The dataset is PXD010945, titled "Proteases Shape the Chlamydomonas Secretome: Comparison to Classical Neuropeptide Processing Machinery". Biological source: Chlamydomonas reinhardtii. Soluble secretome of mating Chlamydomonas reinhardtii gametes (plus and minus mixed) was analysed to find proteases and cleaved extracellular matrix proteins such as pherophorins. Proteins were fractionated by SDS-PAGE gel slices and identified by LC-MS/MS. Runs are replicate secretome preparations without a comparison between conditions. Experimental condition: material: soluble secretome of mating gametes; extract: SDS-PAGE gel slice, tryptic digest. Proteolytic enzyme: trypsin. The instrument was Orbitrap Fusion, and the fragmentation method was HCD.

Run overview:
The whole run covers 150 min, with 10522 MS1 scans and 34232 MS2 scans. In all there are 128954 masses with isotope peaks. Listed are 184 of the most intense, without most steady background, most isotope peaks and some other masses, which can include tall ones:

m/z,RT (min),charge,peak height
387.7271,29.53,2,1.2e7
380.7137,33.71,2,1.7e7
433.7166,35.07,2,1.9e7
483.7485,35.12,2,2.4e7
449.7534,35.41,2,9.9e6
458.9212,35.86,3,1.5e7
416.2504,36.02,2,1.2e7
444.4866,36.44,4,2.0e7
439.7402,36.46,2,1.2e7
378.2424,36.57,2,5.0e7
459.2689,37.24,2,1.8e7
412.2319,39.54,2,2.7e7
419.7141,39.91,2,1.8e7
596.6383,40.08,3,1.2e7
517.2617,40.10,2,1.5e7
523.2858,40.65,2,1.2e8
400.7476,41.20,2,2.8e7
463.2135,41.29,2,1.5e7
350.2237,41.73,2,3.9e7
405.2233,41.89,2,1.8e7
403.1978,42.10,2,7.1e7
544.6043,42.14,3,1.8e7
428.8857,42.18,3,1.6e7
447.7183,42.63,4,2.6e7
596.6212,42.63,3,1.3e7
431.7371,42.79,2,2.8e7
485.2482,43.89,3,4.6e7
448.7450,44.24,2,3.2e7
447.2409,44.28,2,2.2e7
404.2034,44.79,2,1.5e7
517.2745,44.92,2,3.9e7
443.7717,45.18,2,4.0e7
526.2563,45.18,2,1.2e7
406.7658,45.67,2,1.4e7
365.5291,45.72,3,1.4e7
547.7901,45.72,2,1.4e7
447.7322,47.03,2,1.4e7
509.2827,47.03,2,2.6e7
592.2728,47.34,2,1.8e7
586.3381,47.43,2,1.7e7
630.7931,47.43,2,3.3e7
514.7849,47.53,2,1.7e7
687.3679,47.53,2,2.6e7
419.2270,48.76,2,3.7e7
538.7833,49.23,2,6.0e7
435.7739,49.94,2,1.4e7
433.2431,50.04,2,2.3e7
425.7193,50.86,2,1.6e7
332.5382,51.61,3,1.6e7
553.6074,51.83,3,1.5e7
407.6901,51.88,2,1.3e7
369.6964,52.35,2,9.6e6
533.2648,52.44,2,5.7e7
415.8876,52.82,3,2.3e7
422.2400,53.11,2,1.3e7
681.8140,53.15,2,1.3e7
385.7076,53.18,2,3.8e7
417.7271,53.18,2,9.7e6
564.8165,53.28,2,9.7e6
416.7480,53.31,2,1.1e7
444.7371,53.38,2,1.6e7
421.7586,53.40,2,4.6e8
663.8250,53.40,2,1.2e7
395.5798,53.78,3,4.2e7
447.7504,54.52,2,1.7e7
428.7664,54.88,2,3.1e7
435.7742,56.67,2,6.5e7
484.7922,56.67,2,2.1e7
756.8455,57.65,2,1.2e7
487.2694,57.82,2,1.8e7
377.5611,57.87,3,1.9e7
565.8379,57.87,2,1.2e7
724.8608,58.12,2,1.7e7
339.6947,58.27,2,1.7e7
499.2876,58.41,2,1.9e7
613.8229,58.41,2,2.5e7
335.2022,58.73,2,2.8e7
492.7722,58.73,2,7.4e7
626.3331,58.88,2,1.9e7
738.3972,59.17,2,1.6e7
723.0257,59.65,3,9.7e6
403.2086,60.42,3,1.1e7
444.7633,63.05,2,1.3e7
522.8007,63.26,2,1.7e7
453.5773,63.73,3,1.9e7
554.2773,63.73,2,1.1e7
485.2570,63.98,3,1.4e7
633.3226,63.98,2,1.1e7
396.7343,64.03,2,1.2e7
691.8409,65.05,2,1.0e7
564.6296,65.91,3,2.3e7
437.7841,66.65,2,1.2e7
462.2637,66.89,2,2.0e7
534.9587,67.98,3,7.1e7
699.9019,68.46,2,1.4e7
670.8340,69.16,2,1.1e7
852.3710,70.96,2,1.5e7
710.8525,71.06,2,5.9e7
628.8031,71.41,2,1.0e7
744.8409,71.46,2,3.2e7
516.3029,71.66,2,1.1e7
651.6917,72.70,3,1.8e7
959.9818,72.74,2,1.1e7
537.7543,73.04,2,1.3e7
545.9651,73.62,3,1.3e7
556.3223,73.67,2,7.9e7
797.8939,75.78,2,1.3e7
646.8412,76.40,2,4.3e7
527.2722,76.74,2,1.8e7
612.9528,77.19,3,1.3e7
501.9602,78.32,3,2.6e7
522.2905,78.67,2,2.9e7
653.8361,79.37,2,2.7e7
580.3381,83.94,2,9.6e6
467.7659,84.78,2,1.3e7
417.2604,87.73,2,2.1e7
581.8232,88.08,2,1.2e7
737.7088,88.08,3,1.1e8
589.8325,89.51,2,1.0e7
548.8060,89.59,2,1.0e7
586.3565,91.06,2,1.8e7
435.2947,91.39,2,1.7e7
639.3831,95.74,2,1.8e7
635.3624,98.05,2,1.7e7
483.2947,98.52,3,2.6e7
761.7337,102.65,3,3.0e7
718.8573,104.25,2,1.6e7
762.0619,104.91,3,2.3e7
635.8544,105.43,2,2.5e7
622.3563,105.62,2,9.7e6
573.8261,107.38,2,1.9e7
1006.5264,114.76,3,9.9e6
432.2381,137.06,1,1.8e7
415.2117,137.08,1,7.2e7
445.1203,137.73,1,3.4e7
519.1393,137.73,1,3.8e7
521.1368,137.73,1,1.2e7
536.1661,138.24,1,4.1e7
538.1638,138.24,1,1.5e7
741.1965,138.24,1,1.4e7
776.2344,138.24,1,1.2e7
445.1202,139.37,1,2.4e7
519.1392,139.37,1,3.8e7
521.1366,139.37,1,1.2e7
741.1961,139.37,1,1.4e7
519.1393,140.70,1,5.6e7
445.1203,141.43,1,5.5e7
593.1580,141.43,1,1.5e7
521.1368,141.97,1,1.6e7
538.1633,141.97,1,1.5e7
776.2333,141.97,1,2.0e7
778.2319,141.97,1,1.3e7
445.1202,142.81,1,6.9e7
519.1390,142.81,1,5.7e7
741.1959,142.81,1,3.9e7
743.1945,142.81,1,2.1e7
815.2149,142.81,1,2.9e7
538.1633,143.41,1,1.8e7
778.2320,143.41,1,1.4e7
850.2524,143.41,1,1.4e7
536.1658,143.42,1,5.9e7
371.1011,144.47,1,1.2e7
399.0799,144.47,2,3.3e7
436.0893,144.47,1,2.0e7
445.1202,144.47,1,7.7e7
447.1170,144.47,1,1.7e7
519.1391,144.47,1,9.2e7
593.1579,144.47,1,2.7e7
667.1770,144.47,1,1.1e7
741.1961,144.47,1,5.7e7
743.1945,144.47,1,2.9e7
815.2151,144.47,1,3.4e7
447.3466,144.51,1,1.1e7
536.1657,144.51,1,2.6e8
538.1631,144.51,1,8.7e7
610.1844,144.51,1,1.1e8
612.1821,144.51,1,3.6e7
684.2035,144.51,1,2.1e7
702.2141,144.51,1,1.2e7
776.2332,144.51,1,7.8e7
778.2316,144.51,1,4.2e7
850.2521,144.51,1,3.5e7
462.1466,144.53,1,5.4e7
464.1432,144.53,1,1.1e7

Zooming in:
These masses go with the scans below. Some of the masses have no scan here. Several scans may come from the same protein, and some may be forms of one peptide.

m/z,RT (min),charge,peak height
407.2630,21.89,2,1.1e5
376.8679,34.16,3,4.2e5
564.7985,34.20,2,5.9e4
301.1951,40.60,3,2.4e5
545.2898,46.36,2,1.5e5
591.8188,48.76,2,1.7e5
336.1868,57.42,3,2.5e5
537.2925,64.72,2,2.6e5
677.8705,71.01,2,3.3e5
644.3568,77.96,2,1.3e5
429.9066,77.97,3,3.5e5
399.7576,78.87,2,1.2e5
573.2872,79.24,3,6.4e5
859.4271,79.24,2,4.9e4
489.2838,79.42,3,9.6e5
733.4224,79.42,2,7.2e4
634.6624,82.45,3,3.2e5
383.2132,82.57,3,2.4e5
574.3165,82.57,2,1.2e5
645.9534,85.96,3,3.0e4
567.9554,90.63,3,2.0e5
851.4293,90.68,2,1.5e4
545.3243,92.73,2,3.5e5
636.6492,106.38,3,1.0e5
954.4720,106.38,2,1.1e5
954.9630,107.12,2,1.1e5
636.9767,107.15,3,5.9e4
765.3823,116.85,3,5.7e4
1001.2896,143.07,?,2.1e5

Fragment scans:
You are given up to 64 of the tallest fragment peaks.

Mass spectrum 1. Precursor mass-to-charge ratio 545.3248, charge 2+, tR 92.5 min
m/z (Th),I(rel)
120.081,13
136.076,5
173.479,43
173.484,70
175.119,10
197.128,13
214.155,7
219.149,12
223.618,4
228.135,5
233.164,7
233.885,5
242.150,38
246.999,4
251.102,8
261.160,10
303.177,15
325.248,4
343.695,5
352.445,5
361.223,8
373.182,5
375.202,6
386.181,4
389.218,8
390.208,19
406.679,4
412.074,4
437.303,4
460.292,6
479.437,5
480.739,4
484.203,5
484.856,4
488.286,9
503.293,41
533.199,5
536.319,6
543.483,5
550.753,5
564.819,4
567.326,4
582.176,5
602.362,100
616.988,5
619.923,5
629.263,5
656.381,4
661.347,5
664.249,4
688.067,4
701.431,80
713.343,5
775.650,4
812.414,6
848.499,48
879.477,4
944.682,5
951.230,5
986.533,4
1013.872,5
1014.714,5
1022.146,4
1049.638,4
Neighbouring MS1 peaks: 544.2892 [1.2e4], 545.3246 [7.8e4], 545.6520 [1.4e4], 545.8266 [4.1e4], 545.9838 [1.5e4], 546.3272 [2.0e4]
Peak assignments: 175.119: y1 +R | 303.177: y3 +GA | 390.208: y4 +S | 503.293: y5 +I | 602.362: y6 +V | 701.431: y7 +V | 848.499: y8 +F | 242.150: b3 +GAL | 389.218: b4 +F | 488.286: b5 +V | 373.182: y4-NH3 | 214.155: a3 | 361.223: a4 | 460.292: a5 | 536.319: precursor-H2O++ | 233.164: LF-CO internal | 261.160: LF internal | 120.081: imm(F)
Putative IDs:
1. GALFVVISGAR (0.99)

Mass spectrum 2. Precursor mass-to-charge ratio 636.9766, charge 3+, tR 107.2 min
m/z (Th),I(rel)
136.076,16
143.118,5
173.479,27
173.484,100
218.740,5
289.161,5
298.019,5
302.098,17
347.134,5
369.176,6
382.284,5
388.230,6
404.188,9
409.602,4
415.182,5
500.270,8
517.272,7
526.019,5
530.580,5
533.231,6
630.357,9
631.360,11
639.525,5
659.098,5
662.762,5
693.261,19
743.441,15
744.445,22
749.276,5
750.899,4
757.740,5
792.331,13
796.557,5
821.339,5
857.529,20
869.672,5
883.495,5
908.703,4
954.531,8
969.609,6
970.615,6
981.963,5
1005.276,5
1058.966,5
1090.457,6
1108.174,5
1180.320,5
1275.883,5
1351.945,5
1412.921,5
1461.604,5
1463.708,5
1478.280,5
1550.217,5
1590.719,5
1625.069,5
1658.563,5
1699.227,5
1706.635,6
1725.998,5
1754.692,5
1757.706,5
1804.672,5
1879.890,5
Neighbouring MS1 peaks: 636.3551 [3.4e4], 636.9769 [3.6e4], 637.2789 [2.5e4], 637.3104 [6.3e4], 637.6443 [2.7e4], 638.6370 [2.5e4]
Peak assignments: 289.161: y3 +GGR | 404.188: y4 +N[Deamidated] | 533.231: y5 +E | 693.261: y6 +C[Carbamidomethyl] | 347.134: y6++ | 792.331: y7 +V | 883.495: b8 | 954.531: b9 +A | 136.076: imm(Y)
Putative IDs:
1. LPYLPLADAYVC[Carbamidomethyl]EN[Deamidated]GGR (0.90)

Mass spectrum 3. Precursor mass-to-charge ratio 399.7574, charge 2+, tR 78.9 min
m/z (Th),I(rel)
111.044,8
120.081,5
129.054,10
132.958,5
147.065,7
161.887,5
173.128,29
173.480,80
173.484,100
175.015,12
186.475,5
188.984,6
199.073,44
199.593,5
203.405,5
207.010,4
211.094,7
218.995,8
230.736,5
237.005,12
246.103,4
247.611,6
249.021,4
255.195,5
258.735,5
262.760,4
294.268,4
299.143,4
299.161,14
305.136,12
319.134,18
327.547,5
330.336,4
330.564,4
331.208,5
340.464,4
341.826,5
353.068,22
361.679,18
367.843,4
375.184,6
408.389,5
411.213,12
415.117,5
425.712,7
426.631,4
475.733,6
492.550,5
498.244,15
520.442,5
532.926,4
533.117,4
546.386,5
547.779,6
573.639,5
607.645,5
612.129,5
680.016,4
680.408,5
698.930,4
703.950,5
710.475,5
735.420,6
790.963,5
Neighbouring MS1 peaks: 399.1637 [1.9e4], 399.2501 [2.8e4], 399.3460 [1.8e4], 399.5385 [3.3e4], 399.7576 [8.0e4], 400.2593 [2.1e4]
Peak assignments: no ion series assigned
Putative IDs: unidentified

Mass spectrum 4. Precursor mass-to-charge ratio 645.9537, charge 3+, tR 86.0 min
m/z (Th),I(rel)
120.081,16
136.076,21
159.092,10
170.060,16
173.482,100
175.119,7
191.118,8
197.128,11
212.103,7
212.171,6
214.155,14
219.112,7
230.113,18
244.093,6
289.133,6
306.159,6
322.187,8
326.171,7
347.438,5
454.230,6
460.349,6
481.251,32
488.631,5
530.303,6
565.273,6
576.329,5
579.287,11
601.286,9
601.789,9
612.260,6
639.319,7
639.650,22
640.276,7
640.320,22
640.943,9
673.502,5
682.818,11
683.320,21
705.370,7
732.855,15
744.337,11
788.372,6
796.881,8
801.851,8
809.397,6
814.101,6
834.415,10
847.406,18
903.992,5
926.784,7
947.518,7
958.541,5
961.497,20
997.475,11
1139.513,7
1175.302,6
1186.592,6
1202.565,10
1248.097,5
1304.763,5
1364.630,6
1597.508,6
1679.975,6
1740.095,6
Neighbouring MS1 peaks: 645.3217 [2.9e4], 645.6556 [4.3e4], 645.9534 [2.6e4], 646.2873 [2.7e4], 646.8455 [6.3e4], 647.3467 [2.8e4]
Peak assignments: 175.119: y1 +R | 322.187: y2 +F | 579.287: y4 +QE | 809.397: y6 +MV | 1139.513: y9 +SDQ | 744.337: y12++ +PNH | 801.851: y13++ +D | 306.159: a2 | 640.276: precursor-NH3+++ | 120.081: imm(F) | 159.092: imm(W)
Putative IDs:
1. WFDPNHSDQMVQEFR (0.90)
Apparently also in the isolation window: QITQVYGFYEEC[Carbamidomethyl]LRK, charge 3, m/z 645.32; its peaks: 576.329: y4 | 705.370: y5 | 834.415: y6 | 997.475: y7 | 1364.630: y10

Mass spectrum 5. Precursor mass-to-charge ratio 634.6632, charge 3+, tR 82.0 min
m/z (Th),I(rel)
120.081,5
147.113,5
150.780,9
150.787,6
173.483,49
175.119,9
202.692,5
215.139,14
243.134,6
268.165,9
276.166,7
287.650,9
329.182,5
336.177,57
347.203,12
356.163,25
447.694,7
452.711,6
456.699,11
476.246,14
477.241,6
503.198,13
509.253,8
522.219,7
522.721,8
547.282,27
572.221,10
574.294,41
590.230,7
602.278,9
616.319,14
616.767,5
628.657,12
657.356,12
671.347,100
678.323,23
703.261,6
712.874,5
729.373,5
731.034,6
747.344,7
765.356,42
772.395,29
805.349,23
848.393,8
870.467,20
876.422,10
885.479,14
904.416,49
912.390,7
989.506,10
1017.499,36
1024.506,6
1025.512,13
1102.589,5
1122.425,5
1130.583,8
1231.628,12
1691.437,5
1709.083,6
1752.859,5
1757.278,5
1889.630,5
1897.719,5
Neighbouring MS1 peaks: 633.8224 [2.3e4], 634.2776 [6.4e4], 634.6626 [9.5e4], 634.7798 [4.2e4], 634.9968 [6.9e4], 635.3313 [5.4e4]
Peak assignments: 175.119: y1 +R | 477.241: y5 | 574.294: y6 +P | 287.650: y6++ | 671.347: y7 +P | 336.177: y7++ | 772.395: y8 +T | 885.479: y9 +L | 805.349: b7 | 904.416: b8 +V | 452.711: b8++ | 1017.499: b9 +L | 509.253: b9++ | 1130.583: b10 +L | 1231.628: b11 +T | 616.319: b11++ | 876.422: a8 | 989.506: a9 | 1102.589: a10 | 628.657: precursor-H2O+++ | 215.139: LT internal | 120.081: imm(F)
Putative IDs:
1. EFDRDAAVLLTPPSASGR (0.90)

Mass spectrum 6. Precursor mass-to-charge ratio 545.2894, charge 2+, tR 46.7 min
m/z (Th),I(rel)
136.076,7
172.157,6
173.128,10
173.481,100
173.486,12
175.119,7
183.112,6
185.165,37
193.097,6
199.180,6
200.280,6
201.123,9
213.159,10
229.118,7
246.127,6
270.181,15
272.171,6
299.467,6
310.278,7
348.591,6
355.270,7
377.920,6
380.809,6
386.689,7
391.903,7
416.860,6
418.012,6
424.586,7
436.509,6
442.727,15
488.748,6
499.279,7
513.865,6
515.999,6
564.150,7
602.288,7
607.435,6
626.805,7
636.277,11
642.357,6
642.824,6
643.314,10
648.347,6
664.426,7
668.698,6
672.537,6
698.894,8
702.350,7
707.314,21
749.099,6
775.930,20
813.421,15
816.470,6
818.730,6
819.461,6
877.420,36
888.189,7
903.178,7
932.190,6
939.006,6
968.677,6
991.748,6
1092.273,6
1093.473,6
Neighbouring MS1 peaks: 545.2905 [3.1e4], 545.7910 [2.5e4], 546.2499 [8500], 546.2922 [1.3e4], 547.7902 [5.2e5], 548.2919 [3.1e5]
Peak assignments: 175.119: y1 +R | 636.277: y5 | 707.314: y6 +A | 877.420: y8 +GL | 488.748: y9++ +V | 213.159: b2 +LV | 270.181: b3 +G | 643.314: y6-CH4SO | 813.421: y8-CH4SO | 185.165: a2
Putative IDs:
1. LVGLAQDM[Oxidation]AR (0.99)

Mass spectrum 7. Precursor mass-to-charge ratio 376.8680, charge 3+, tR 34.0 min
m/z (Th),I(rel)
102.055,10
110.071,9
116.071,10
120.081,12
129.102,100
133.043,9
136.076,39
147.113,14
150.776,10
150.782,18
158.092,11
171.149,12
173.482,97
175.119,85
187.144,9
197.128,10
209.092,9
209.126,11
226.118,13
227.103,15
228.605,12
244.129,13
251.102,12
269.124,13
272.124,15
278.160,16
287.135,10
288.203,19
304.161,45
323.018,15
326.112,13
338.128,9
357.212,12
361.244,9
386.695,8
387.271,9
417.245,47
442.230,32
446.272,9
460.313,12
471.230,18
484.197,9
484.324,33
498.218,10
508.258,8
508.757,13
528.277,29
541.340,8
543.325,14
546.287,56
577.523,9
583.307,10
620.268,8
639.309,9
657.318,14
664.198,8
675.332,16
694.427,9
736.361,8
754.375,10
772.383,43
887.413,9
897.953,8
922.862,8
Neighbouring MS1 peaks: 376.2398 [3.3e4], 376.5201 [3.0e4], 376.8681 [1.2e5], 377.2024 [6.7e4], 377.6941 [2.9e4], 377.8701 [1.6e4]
Peak assignments: 175.119: y1 +R | 304.161: y2 +E | 417.245: y3 +I | 209.126: y3++ | 546.287: y4 +E | 675.332: y5 +E | 772.383: y6 +P | 386.695: y6++ | 887.413: y7 +D | 508.258: y8++ +K | 357.212: b3 +IKD | 583.307: b5 +PE | 158.092: y1-NH3 | 287.135: y2-NH3 | 528.277: y4-H2O | 657.318: y5-H2O | 754.375: y6-H2O | 102.055: imm(E)
Putative IDs:
1. IKDPEEIER (0.99)

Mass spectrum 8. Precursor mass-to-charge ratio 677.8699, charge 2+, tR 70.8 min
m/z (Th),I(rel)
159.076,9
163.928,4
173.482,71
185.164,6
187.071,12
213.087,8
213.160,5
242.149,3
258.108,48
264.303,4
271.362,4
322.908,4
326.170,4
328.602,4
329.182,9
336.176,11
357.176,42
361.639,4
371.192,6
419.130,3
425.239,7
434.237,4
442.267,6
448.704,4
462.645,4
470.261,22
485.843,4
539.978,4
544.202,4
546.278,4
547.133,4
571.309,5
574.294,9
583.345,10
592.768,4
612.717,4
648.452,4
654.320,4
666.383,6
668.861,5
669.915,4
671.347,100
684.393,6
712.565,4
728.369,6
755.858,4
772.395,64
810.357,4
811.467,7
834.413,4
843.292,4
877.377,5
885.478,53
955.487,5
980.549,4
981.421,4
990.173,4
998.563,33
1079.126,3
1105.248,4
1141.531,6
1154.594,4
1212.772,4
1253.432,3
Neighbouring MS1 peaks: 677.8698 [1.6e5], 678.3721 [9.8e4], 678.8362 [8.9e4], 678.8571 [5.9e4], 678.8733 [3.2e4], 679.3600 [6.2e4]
Compared with scan 5, this peptide measures about 547.24 Da lighter. The peaks in common include scan 5's y6, y7, y7++, y8 and y9. Shifted by that mass: that scan's b7 to 258.108 (b3 here), b8 to 357.176 (b4 here), b9 to 470.261 (b5 here), b10 to 583.345 (b6 here), b11 to 684.393 (b7 here).
Peak assignments: 574.294: y6 | 671.347: y7 +P | 336.176: y7++ | 772.395: y8 +T | 885.478: y9 +L | 998.563: y10 +L | 187.071: b2 +DA | 258.108: b3 +A | 357.176: b4 +V | 470.261: b5 +L | 583.345: b6 +L | 684.393: b7 +T | 654.320: y7-NH3 | 434.237: y9-H2O++ | 980.549: y10-H2O | 666.383: b7-H2O | 159.076: a2 | 329.182: a4 | 442.267: a5 | 668.861: precursor-H2O++ | 185.164: VL-CO internal | 213.160: VL internal | 242.149: AAV internal
Putative IDs:
1. DAAVLLTPPSASGR (0.99)

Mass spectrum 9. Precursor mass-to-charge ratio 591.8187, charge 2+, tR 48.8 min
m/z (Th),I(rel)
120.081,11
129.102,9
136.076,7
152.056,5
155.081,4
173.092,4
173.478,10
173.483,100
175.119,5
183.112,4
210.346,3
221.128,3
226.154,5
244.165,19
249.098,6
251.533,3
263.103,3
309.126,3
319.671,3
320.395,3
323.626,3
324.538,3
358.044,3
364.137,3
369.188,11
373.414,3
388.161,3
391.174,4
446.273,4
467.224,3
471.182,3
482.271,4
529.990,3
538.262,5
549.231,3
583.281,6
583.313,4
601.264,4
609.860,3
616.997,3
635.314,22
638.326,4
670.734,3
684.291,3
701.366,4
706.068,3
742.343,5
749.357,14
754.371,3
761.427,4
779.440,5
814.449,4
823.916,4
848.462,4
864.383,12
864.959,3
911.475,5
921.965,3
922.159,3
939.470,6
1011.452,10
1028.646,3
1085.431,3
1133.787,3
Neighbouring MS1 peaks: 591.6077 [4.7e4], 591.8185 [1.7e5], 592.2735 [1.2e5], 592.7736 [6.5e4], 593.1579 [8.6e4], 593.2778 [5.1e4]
Peak assignments: 244.165: y2 +PK | 701.366: y6 | 814.449: y7 +I | 369.188: b3 +RPD | 482.271: b4 +I | 779.440: b7 +PLS | 939.470: b8 +C[Carbamidomethyl] | 129.102: y1-H2O | 226.154: y2-H2O | 761.427: b7-H2O | 911.475: a8
Putative IDs:
1. RPDIPLSC[Carbamidomethyl]PK (0.90)
Apparently also in the isolation window: ATFDNPAYER, charge 2, m/z 592.27; its peaks: 173.092: b2 | 175.119: y1 | 467.224: y3 | 538.262: y4 | 549.231: b5 | 635.314: y5 | 749.357: y6 | 864.383: y7 | 1011.452: y8

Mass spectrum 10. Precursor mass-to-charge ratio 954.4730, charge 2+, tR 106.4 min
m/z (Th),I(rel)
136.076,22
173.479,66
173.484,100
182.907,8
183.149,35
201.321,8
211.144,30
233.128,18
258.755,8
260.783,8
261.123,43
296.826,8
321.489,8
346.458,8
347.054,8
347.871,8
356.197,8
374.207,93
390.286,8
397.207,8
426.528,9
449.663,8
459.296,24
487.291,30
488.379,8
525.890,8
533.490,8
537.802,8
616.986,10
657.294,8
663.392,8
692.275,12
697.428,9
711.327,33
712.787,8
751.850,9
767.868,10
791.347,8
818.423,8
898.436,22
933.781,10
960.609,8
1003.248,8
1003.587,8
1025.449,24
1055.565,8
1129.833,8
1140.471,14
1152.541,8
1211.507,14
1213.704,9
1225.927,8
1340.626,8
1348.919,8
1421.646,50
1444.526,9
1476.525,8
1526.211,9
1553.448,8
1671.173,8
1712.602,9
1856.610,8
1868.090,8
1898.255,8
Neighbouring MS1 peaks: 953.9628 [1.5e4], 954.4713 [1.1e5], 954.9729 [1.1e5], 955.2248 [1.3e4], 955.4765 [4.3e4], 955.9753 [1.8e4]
Peak assignments: 692.275: y6 | 791.347: y7 +V | 1025.449: y9 +AY | 1140.471: y10 +D | 1211.507: y11 +A | 1421.646: y13 +PL | 711.327: y13++ | 767.868: y14++ +L | 211.144: b2 +LP | 374.207: b3 +Y | 487.291: b4 +L | 697.428: b6 +PL | 356.197: b3-H2O | 183.149: a2 | 459.296: a4 | 397.207: PLAD internal | 136.076: imm(Y)
Putative IDs:
1. LPYLPLADAYVC[Carbamidomethyl]ENGGR (0.99)

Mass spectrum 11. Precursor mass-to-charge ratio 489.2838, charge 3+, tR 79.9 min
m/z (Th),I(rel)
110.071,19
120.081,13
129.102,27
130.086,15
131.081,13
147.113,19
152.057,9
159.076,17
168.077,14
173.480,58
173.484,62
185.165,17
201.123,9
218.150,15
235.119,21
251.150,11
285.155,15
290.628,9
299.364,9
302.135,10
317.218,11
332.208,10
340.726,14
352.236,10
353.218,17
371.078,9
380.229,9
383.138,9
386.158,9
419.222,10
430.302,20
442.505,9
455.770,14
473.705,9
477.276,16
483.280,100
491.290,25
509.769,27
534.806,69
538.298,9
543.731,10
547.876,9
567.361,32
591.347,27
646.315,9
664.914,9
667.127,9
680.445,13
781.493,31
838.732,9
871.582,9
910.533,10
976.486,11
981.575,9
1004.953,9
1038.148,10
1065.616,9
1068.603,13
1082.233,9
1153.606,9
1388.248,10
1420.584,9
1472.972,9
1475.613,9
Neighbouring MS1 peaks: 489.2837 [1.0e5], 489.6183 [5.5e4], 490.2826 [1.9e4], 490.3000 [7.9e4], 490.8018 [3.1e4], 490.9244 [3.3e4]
Peak assignments: 147.113: y1 +K | 218.150: y2 +A | 317.218: y3 +V | 430.302: y4 +L | 567.361: y5 +H | 680.445: y6 +L | 340.726: y6++ | 781.493: y7 +T | 910.533: y8 +E | 455.770: y8++ | 981.575: y9 +A | 491.290: y9++ | 1068.603: y10 +S | 534.806: y10++ | 591.347: y11++ +I | 285.155: b3 +QGV | 129.102: y1-H2O | 130.086: y1-NH3 | 201.123: y2-NH3 | 168.077: b2-H2O | 380.229: b4-H2O | 538.298: b6-H2O | 509.769: b10-H2O++ | 483.280: precursor-H2O+++ | 131.081: SA-CO internal | 159.076: SA internal | 251.150: LH internal | 302.135: AET internal | 110.071: imm(H)
Putative IDs:
1. QGVISAETLHLVAK (0.99)

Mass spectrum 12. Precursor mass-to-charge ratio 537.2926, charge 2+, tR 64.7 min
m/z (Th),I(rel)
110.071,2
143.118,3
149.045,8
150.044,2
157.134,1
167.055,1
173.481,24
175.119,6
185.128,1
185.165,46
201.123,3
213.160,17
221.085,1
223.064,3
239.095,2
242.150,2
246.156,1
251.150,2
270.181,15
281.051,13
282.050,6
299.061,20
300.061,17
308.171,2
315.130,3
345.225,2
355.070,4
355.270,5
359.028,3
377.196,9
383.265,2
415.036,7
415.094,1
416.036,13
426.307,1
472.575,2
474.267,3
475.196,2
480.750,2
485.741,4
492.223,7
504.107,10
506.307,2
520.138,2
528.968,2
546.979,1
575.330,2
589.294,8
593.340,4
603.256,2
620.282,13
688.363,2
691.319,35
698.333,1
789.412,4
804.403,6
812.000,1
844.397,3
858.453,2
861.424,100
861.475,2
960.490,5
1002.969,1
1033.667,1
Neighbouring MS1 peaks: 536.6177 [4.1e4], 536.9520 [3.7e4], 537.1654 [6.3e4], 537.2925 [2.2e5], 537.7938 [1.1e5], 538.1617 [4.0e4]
Compared with scan 6, the neutral mass is about 15.99 Da lighter. Shared peaks include that scan's b2, b3 and y1. Moved by the same mass, divided by the ion's charge: scan 6's y5 to 620.282, y6 to 691.319, y8 to 861.424, y9++ to 480.750.
Peak assignments: 175.119: y1 +R | 246.156: y2 +A | 377.196: y3 +M | 492.223: y4 +D | 620.282: y5 +Q | 691.319: y6 +A | 804.403: y7 +L | 861.424: y8 +G | 960.490: y9 +V | 480.750: y9++ | 213.160: b2 +LV | 270.181: b3 +G | 383.265: b4 +L | 475.196: y4-NH3 | 603.256: y5-NH3 | 844.397: y8-NH3 | 185.165: a2 | 355.270: a4 | 157.134: LA-CO internal | 185.128: LA internal | 242.150: GLA internal | 315.130: AQD internal
Putative IDs:
1. LVGLAQDMAR (0.99)

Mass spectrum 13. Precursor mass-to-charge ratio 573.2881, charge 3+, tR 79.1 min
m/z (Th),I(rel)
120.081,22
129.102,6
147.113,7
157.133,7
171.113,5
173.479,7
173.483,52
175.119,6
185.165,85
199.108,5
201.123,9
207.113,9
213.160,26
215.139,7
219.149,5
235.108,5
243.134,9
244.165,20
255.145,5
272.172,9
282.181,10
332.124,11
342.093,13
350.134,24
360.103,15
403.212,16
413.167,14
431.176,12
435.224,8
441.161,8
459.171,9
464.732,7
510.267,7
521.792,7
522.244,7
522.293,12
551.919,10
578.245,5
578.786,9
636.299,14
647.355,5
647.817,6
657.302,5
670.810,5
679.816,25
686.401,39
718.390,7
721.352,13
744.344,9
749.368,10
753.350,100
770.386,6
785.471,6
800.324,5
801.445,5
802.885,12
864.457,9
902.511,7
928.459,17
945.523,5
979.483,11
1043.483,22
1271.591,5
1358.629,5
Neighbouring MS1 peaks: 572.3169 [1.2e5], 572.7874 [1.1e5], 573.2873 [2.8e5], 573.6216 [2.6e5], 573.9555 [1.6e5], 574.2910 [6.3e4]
Peak assignments: 147.113: y1 +K | 244.165: y2 +P | 510.267: y4 +HE | 657.302: y5 +M[Oxidation] | 770.386: y6 +I | 928.459: y8 +GT | 464.732: y8++ | 1043.483: y9 +D | 522.244: y9++ | 578.786: y10++ +I | 1271.591: y11 +D | 636.299: y11++ | 1358.629: y12 +S | 679.816: y12++ | 753.350: y13++ +F | 802.885: y14++ +V | 213.160: b2 +IV | 129.102: y1-H2O | 864.457: y8-CH4SO | 979.483: y9-CH4SO | 647.817: y12-CH4SO++ | 670.810: y12-H2O++ | 721.352: y13-CH4SO++ | 744.344: y13-H2O++ | 185.165: a2 | 207.113: FS-CO internal | 215.139: TI internal | 235.108: FS internal | 332.124: FSD-H2O internal | 350.134: FSD internal | 431.176: SDID internal | 120.081: imm(F)
Putative IDs:
1. IVFSDIDGTIM[Oxidation]HEPK (0.99)
Apparently also in the isolation window: EDDVIGIMPR, charge 2, m/z 572.79; its peaks: 175.119: y1 | 272.172: y2 | 360.103: b3 | 403.212: y3 | 459.171: b4 | 686.401: y6 | 785.471: y7

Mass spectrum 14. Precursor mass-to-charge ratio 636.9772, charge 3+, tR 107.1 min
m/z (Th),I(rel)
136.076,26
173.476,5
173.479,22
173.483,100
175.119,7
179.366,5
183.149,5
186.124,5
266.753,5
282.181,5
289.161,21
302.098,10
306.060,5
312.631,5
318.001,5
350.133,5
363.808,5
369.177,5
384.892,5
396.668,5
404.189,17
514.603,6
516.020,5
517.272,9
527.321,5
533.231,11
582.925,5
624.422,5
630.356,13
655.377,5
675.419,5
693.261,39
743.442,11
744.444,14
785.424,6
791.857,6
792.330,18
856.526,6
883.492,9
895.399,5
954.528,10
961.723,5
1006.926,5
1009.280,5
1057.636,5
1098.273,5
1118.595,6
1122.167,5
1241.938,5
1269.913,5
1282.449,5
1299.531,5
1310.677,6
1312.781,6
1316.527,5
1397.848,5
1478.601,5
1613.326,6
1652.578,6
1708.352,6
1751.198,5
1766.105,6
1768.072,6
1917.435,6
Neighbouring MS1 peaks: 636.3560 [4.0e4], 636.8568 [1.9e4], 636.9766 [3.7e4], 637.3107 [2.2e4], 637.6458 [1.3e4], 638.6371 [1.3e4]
Same precursor as scan 2 and at about the same time. Shared peaks include scan 2's b8, b9, y3, y4, y5, y6 and y7.
Peak assignments: 175.119: y1 +R | 289.161: y3 +GG | 404.189: y4 +N[Deamidated] | 533.231: y5 +E | 693.261: y6 +C[Carbamidomethyl] | 792.330: y7 +V | 396.668: y7++ | 883.492: b8 | 954.528: b9 +A | 183.149: a2 | 282.181: PLA internal | 302.098: EN[Deamidated]G internal | 350.133: DAY internal | 655.377: PYLPLA internal | 136.076: imm(Y)
Putative IDs:
1. LPYLPLADAYVC[Carbamidomethyl]EN[Deamidated]GGR (0.99)

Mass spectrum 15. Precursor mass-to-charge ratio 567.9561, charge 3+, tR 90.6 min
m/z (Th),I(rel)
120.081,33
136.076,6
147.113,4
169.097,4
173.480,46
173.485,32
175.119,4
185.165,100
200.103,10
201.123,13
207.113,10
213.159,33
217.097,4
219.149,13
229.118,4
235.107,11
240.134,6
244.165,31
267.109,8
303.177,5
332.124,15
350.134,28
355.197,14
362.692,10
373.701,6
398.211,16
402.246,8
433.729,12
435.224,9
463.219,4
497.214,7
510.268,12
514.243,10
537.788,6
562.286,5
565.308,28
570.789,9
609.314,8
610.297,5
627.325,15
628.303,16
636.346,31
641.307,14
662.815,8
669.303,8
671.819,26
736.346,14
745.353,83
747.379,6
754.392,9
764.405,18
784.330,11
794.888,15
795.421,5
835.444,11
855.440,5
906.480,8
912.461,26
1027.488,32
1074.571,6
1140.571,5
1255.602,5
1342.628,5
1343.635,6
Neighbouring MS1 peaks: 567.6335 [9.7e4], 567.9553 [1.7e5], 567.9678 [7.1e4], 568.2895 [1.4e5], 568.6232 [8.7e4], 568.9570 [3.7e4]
Relative to scan 13, this peptide measures about 16.00 Da lighter. Recurring here: scan 13's b2, y1, y2 and y4. Shifted by that mass, divided by the ion's charge: scan 13's y5 to 641.307, y6 to 754.392, y8 to 912.461, y9 to 1027.488, y9++ to 514.243.
Peak assignments: 147.113: y1 +K | 244.165: y2 +P | 510.268: y4 +HE | 641.307: y5 +M | 754.392: y6 +I | 855.440: y7 +T | 912.461: y8 +G | 1027.488: y9 +D | 514.243: y9++ | 1140.571: y10 +I | 570.789: y10++ | 1255.602: y11 +D | 628.303: y11++ | 1342.628: y12 +S | 671.819: y12++ | 745.353: y13++ +F | 794.888: y14++ +V | 213.159: b2 +IV | 562.286: b5 +FSD | 355.197: y3-H2O | 662.815: y12-H2O++ | 736.346: y13-H2O++ | 185.165: a2 | 201.123: DI-CO internal | 207.113: FS-CO internal | 217.097: FS-H2O internal | 229.118: DI internal | 235.107: FS internal | 267.109: HE internal | 332.124: FSD-H2O internal | 350.134: FSD internal | 463.219: FSDI internal | 120.081: imm(F) | 1343.635: y12 M+1
Putative IDs:
1. IVFSDIDGTIMHEPK (0.99)
Apparently also in the isolation window: QWAQLPAAAQAYVQR, charge 3, m/z 567.63; its peaks: 175.119: y1 | 303.177: y2 | 402.246: y3 | 565.308: y4 | 627.325: b5 | 636.346: y5 | 764.405: y6 | 835.444: y7 | 906.480: y8 | 1074.571: y10

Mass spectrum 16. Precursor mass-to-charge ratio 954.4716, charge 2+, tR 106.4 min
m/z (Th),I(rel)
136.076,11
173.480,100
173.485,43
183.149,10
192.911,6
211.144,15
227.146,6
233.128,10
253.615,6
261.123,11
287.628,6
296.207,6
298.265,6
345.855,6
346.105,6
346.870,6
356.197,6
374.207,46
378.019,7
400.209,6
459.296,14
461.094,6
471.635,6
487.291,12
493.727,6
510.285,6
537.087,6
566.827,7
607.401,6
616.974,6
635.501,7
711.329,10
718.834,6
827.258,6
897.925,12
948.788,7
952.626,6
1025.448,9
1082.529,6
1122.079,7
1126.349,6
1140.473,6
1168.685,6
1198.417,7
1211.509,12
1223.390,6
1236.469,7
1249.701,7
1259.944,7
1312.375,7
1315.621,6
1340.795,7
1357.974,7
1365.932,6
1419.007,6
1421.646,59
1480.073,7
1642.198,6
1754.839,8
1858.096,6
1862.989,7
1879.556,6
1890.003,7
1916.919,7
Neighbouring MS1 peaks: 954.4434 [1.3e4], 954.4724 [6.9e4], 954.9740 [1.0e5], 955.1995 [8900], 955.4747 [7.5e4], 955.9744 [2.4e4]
Same precursor as scan 10 and at about the same time. Recurring here: that scan's b2, b3, b4, y9, y10, y11, y13 and y13++.
Peak assignments: 1025.448: y9 | 1140.473: y10 +D | 1211.509: y11 +A | 1421.646: y13 +PL | 711.329: y13++ | 897.925: y16++ +PYL | 211.144: b2 +LP | 374.207: b3 +Y | 487.291: b4 +L | 356.197: b3-H2O | 183.149: a2 | 459.296: a4 | 136.076: imm(Y)
Putative IDs:
1. LPYLPLADAYVC[Carbamidomethyl]ENGGR (0.90)

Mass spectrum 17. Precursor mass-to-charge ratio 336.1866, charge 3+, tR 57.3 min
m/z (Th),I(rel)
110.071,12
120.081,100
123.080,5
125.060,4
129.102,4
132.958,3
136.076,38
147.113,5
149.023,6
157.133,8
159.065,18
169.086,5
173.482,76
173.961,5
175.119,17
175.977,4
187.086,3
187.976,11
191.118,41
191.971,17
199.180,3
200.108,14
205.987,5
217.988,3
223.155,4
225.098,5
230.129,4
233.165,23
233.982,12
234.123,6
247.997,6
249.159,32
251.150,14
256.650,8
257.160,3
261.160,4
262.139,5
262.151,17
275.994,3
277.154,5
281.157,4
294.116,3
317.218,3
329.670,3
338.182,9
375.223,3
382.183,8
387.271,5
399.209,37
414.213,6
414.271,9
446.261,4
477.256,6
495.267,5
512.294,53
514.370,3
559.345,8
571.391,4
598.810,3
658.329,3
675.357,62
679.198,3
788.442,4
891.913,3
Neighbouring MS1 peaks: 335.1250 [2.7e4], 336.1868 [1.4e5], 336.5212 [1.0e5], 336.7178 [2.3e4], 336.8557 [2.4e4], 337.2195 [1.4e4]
Peak assignments: 175.119: y1 +R | 262.151: y2 +S | 399.209: y3 +H | 200.108: y3++ | 512.294: y4 +L | 256.650: y4++ | 675.357: y5 +Y | 338.182: y5++ | 788.442: y6 +I | 382.183: y3-NH3 | 658.329: y5-NH3 | 329.670: y5-NH3++ | 191.118: a2 | 223.155: LH-CO internal | 225.098: HS internal | 233.165: FI-CO internal | 249.159: IY-CO internal | 251.150: LH internal | 261.160: FI internal | 277.154: IY internal | 414.213: YLH internal | 110.071: imm(H) | 120.081: imm(F) | 136.076: imm(Y)
Putative IDs:
1. AFIYLHSR (0.99)

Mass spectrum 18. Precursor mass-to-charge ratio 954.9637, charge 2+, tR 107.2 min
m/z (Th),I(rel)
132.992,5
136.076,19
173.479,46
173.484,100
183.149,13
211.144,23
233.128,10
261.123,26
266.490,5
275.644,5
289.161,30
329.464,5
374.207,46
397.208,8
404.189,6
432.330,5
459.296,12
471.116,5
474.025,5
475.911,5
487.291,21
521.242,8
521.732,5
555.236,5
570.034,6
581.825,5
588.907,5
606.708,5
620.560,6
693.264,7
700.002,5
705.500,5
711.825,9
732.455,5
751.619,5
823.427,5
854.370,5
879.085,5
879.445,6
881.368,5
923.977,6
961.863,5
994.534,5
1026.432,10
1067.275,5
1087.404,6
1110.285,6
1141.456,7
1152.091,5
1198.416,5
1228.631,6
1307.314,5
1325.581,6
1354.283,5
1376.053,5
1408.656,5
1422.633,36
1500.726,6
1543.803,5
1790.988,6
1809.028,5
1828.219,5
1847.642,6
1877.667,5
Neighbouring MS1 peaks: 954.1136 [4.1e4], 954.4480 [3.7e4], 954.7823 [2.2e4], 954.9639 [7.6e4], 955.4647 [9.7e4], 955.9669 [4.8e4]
Same neutral mass as scan 14, in a different charge state and at about the same time. Shared peaks include that scan's y3, y4 and y6.
Peak assignments: 289.161: y3 +GGR | 404.189: y4 +N[Deamidated] | 693.264: y6 +C[Carbamidomethyl]E | 1026.432: y9 +AYV | 1141.456: y10 +D | 1325.581: y12 +LA | 1422.633: y13 +P | 711.825: y13++ | 211.144: b2 +LP | 374.207: b3 +Y | 487.291: b4 +L | 183.149: a2 | 459.296: a4 | 397.208: PLAD internal | 136.076: imm(Y)
Putative IDs:
1. LPYLPLADAYVC[Carbamidomethyl]EN[Deamidated]GGR (0.99)

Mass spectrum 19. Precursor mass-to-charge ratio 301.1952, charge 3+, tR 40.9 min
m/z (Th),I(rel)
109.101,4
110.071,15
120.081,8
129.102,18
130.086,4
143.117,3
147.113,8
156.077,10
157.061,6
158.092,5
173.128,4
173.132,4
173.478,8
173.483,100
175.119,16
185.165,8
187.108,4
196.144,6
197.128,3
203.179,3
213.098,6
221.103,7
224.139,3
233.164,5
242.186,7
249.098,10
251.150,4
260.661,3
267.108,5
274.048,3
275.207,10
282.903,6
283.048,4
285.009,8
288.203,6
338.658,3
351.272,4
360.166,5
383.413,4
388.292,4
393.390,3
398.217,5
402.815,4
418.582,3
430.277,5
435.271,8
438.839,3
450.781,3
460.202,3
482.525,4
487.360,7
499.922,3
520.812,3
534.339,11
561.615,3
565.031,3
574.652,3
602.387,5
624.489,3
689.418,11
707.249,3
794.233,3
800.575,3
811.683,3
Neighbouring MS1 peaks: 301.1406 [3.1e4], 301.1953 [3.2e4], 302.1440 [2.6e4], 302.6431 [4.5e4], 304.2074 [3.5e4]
Peak assignments: 147.113: y1 +K | 275.207: y2 +K | 388.292: y3 +I | 487.360: y4 +V | 602.387: y5 +D | 689.418: y6 +S | 129.102: y1-H2O | 130.086: y1-NH3 | 185.165: a2
Putative IDs:
1. VLSDVIKK (0.90)

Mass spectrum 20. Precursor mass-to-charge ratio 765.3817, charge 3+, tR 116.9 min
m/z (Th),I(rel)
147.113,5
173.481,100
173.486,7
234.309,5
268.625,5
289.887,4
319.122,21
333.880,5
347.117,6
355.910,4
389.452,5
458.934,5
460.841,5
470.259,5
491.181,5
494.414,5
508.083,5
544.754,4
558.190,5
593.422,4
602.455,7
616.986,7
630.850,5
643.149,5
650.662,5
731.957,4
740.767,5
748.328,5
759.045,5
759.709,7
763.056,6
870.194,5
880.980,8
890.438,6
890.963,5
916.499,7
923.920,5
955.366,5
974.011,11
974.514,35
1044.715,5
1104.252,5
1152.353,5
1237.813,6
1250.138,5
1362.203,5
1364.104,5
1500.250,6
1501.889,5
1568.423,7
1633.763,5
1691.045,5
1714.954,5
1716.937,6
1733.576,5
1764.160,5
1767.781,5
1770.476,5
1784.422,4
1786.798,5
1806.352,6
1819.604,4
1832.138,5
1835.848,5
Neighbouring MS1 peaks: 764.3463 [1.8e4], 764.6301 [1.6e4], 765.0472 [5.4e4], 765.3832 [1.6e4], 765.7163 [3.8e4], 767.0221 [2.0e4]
Peak assignments: 147.113: y1 +K | 880.980: y16++ | 916.499: y17++ +A | 974.011: y18++ +D | 347.117: b2 +C[Carbamidomethyl]W | 319.122: a2 | 759.045: precursor-H2O+++ | 974.514: y18++ M+1
Putative IDs:
1. C[Carbamidomethyl]WDASSEARPSFVQILDALK at M+1 (0.60)
2. something unlisted (0.40)

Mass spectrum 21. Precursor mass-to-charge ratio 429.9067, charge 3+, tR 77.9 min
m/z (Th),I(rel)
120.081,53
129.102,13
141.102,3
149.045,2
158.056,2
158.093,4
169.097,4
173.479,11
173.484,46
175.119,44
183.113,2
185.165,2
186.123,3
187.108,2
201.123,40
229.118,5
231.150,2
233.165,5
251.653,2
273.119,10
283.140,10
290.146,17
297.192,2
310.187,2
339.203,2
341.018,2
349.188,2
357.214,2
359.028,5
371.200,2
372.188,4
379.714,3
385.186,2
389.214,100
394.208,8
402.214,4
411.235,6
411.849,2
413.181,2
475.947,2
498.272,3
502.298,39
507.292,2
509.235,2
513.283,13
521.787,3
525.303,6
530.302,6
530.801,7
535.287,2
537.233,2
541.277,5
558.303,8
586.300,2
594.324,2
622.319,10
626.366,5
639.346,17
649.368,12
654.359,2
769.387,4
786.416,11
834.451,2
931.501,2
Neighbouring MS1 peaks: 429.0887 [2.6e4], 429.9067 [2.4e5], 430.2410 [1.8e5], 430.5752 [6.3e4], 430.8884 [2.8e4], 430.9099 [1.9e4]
Peak assignments: 175.119: y1 +R | 290.146: y2 +D | 389.214: y3 +V | 502.298: y4 +L | 251.653: y4++ | 649.368: y5 +F | 834.451: y7 +AN | 931.501: y8 +P | 530.302: y9++ +K | 229.118: b2 +DI | 357.214: b3 +K | 525.303: b5 +PA | 639.346: b6 +N | 786.416: b7 +F | 158.093: y1-NH3 | 273.119: y2-NH3 | 371.200: y3-H2O | 372.188: y3-NH3 | 521.787: y9-NH3++ | 339.203: b3-H2O | 507.292: b5-H2O | 622.319: b6-NH3 | 769.387: b7-NH3 | 201.123: a2 | 141.102: PA-CO internal | 169.097: PA internal | 283.140: PAN internal | 297.192: KPA internal | 411.235: KPAN internal | 120.081: imm(F) | 530.801: y9++ M+1
Putative IDs:
1. DIKPANFLVDR (0.99)

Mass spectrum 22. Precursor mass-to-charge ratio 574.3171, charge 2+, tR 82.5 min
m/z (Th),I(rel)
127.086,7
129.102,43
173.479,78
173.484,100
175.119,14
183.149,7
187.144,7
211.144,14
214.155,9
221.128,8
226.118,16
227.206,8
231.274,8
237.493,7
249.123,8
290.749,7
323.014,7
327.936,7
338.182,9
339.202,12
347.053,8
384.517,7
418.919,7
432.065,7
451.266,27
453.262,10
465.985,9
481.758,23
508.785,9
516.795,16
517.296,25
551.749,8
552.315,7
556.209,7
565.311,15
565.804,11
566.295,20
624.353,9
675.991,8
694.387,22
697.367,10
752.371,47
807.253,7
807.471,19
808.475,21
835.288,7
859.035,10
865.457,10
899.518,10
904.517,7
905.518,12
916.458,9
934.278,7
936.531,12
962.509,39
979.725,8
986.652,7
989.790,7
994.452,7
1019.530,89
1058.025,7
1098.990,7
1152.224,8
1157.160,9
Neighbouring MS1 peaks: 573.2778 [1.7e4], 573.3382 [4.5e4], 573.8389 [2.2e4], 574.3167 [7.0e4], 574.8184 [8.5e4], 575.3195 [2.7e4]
Peak assignments: 175.119: y1 +R | 338.182: y2 +Y | 451.266: y3 +L | 566.295: y4 +D | 752.371: y5 +W | 865.457: y6 +L | 962.509: y7 +P | 481.758: y7++ | 1019.530: y8 +G | 697.367: b6 | 565.311: precursor-H2O++ | 565.804: precursor-NH3++
Putative IDs:
1. KGPLWDLYR (0.99)
Apparently also in the isolation window: LPQLAATIYR, charge 2, m/z 573.34; its peaks: 211.144: b2 | 339.202: b3 | 552.315: y4 | 694.387: y6 | 807.471: y7

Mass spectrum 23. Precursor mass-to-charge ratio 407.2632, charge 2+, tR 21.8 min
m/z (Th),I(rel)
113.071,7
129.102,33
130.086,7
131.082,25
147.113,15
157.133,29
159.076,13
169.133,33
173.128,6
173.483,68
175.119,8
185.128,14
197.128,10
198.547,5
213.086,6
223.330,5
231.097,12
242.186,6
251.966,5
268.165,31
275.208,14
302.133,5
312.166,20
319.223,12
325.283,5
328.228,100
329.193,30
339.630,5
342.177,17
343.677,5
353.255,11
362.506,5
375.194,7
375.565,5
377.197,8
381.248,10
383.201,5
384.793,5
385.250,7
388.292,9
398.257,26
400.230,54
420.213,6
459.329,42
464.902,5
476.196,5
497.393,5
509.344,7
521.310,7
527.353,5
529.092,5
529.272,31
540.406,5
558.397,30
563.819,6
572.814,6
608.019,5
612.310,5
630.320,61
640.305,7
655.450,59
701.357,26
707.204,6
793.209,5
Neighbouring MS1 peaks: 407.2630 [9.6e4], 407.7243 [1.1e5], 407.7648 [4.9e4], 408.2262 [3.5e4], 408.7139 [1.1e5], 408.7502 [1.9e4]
Peak assignments: 147.113: y1 +K | 275.208: y2 +K | 388.292: y3 +I | 459.329: y4 +A | 558.397: y5 +V | 655.450: y6 +P | 328.228: y6++ | 159.076: b2 +GT | 129.102: y1-H2O | 130.086: y1-NH3 | 521.310: b6-H2O | 131.082: a2 | 398.257: precursor-H2O++ | 268.165: PVA internal | 381.248: PVAI internal | 509.344: PVAIK internal
Putative IDs:
1. GTPVAIKK (0.99)

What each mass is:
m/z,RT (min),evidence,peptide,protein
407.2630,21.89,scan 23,GTPVAIKK,Protein kinase domain-containing protein (A0A2K3DIA9)
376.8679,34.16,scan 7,IKDPEEIER,Protein kinase domain-containing protein (A0A2K3DIA9)
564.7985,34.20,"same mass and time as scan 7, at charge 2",IKDPEEIER,Protein kinase domain-containing protein (A0A2K3DIA9)
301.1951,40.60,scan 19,VLSDVIKK,Protein kinase domain-containing protein (A0A2K3DIA9)
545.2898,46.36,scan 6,LVGLAQDM[Oxidation]AR,Protein kinase domain-containing protein (A0A2K3DIA9)
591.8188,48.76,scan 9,RPDIPLSC[Carbamidomethyl]PK,Protein kinase domain-containing protein (A0A2K3DIA9)
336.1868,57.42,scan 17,AFIYLHSR,Protein kinase domain-containing protein (A0A2K3DIA9)
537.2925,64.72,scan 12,LVGLAQDMAR,Protein kinase domain-containing protein (A0A2K3DIA9)
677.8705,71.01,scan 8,DAAVLLTPPSASGR,Sucrose phosphatase-like domain-containing protein (A0A2K3DD66)
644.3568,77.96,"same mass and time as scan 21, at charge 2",DIKPANFLVDR,Protein kinase domain-containing protein (A0A2K3DIA9)
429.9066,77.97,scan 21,DIKPANFLVDR,Protein kinase domain-containing protein (A0A2K3DIA9)
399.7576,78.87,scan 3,unknown,-
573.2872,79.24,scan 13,IVFSDIDGTIM[Oxidation]HEPK,Sucrose phosphatase-like domain-containing protein (A0A2K3DD66)
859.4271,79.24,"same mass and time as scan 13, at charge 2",IVFSDIDGTIM[Oxidation]HEPK,Sucrose phosphatase-like domain-containing protein (A0A2K3DD66)
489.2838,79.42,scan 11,QGVISAETLHLVAK,Sucrose phosphatase-like domain-containing protein (A0A2K3DD66)
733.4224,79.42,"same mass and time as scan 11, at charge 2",QGVISAETLHLVAK,Sucrose phosphatase-like domain-containing protein (A0A2K3DD66)
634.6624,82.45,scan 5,EFDRDAAVLLTPPSASGR,Sucrose phosphatase-like domain-containing protein (A0A2K3DD66)
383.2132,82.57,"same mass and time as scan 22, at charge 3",KGPLWDLYR,Sucrose phosphatase-like domain-containing protein (A0A2K3DD66)
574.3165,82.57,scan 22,KGPLWDLYR,Sucrose phosphatase-like domain-containing protein (A0A2K3DD66)
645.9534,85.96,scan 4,WFDPNHSDQMVQEFR,Protein kinase domain-containing protein (A0A2K3DIA9)
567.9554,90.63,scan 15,IVFSDIDGTIMHEPK,Sucrose phosphatase-like domain-containing protein (A0A2K3DD66)
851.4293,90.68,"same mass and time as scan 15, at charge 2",IVFSDIDGTIMHEPK,Sucrose phosphatase-like domain-containing protein (A0A2K3DD66)
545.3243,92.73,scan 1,GALFVVISGAR,Sucrose phosphatase-like domain-containing protein (A0A2K3DD66)
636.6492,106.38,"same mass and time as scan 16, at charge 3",LPYLPLADAYVC[Carbamidomethyl]ENGGR,Sucrose phosphatase-like domain-containing protein (A0A2K3DD66)
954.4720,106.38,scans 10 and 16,LPYLPLADAYVC[Carbamidomethyl]ENGGR,Sucrose phosphatase-like domain-containing protein (A0A2K3DD66)
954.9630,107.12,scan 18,LPYLPLADAYVC[Carbamidomethyl]EN[Deamidated]GGR,Sucrose phosphatase-like domain-containing protein (A0A2K3DD66)
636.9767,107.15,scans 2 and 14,LPYLPLADAYVC[Carbamidomethyl]EN[Deamidated]GGR,Sucrose phosphatase-like domain-containing protein (A0A2K3DD66)
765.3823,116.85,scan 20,C[Carbamidomethyl]WDASSEARPSFVQILDALK at M+1 (uncertain),"Protein kinase domain-containing protein (A0A2K3DIA9), if the peptide is right"
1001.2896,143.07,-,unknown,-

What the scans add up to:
- Scans 1, 2, 5, 8, 10, 11, 13, 14, 15, 16, 18 and 22: 7 peptides of Sucrose phosphatase-like domain-containing protein (CHLRE_09g396500v5, A0A2K3DD66). These scans cover residues 8-54, 59-69, 77-93 and 135-143 of its 289 residues.
- Scans 4, 6, 7, 9, 12, 17, 19, 21 and 23: 8 peptides of Protein kinase domain-containing protein (CHLRE_08g384900v5, A0A2K3DIA9). These scans cover residues 12-20, 69-91, 145-162, 170-180 and 257-274 of its 300 residues. Scan 20 may belong here too.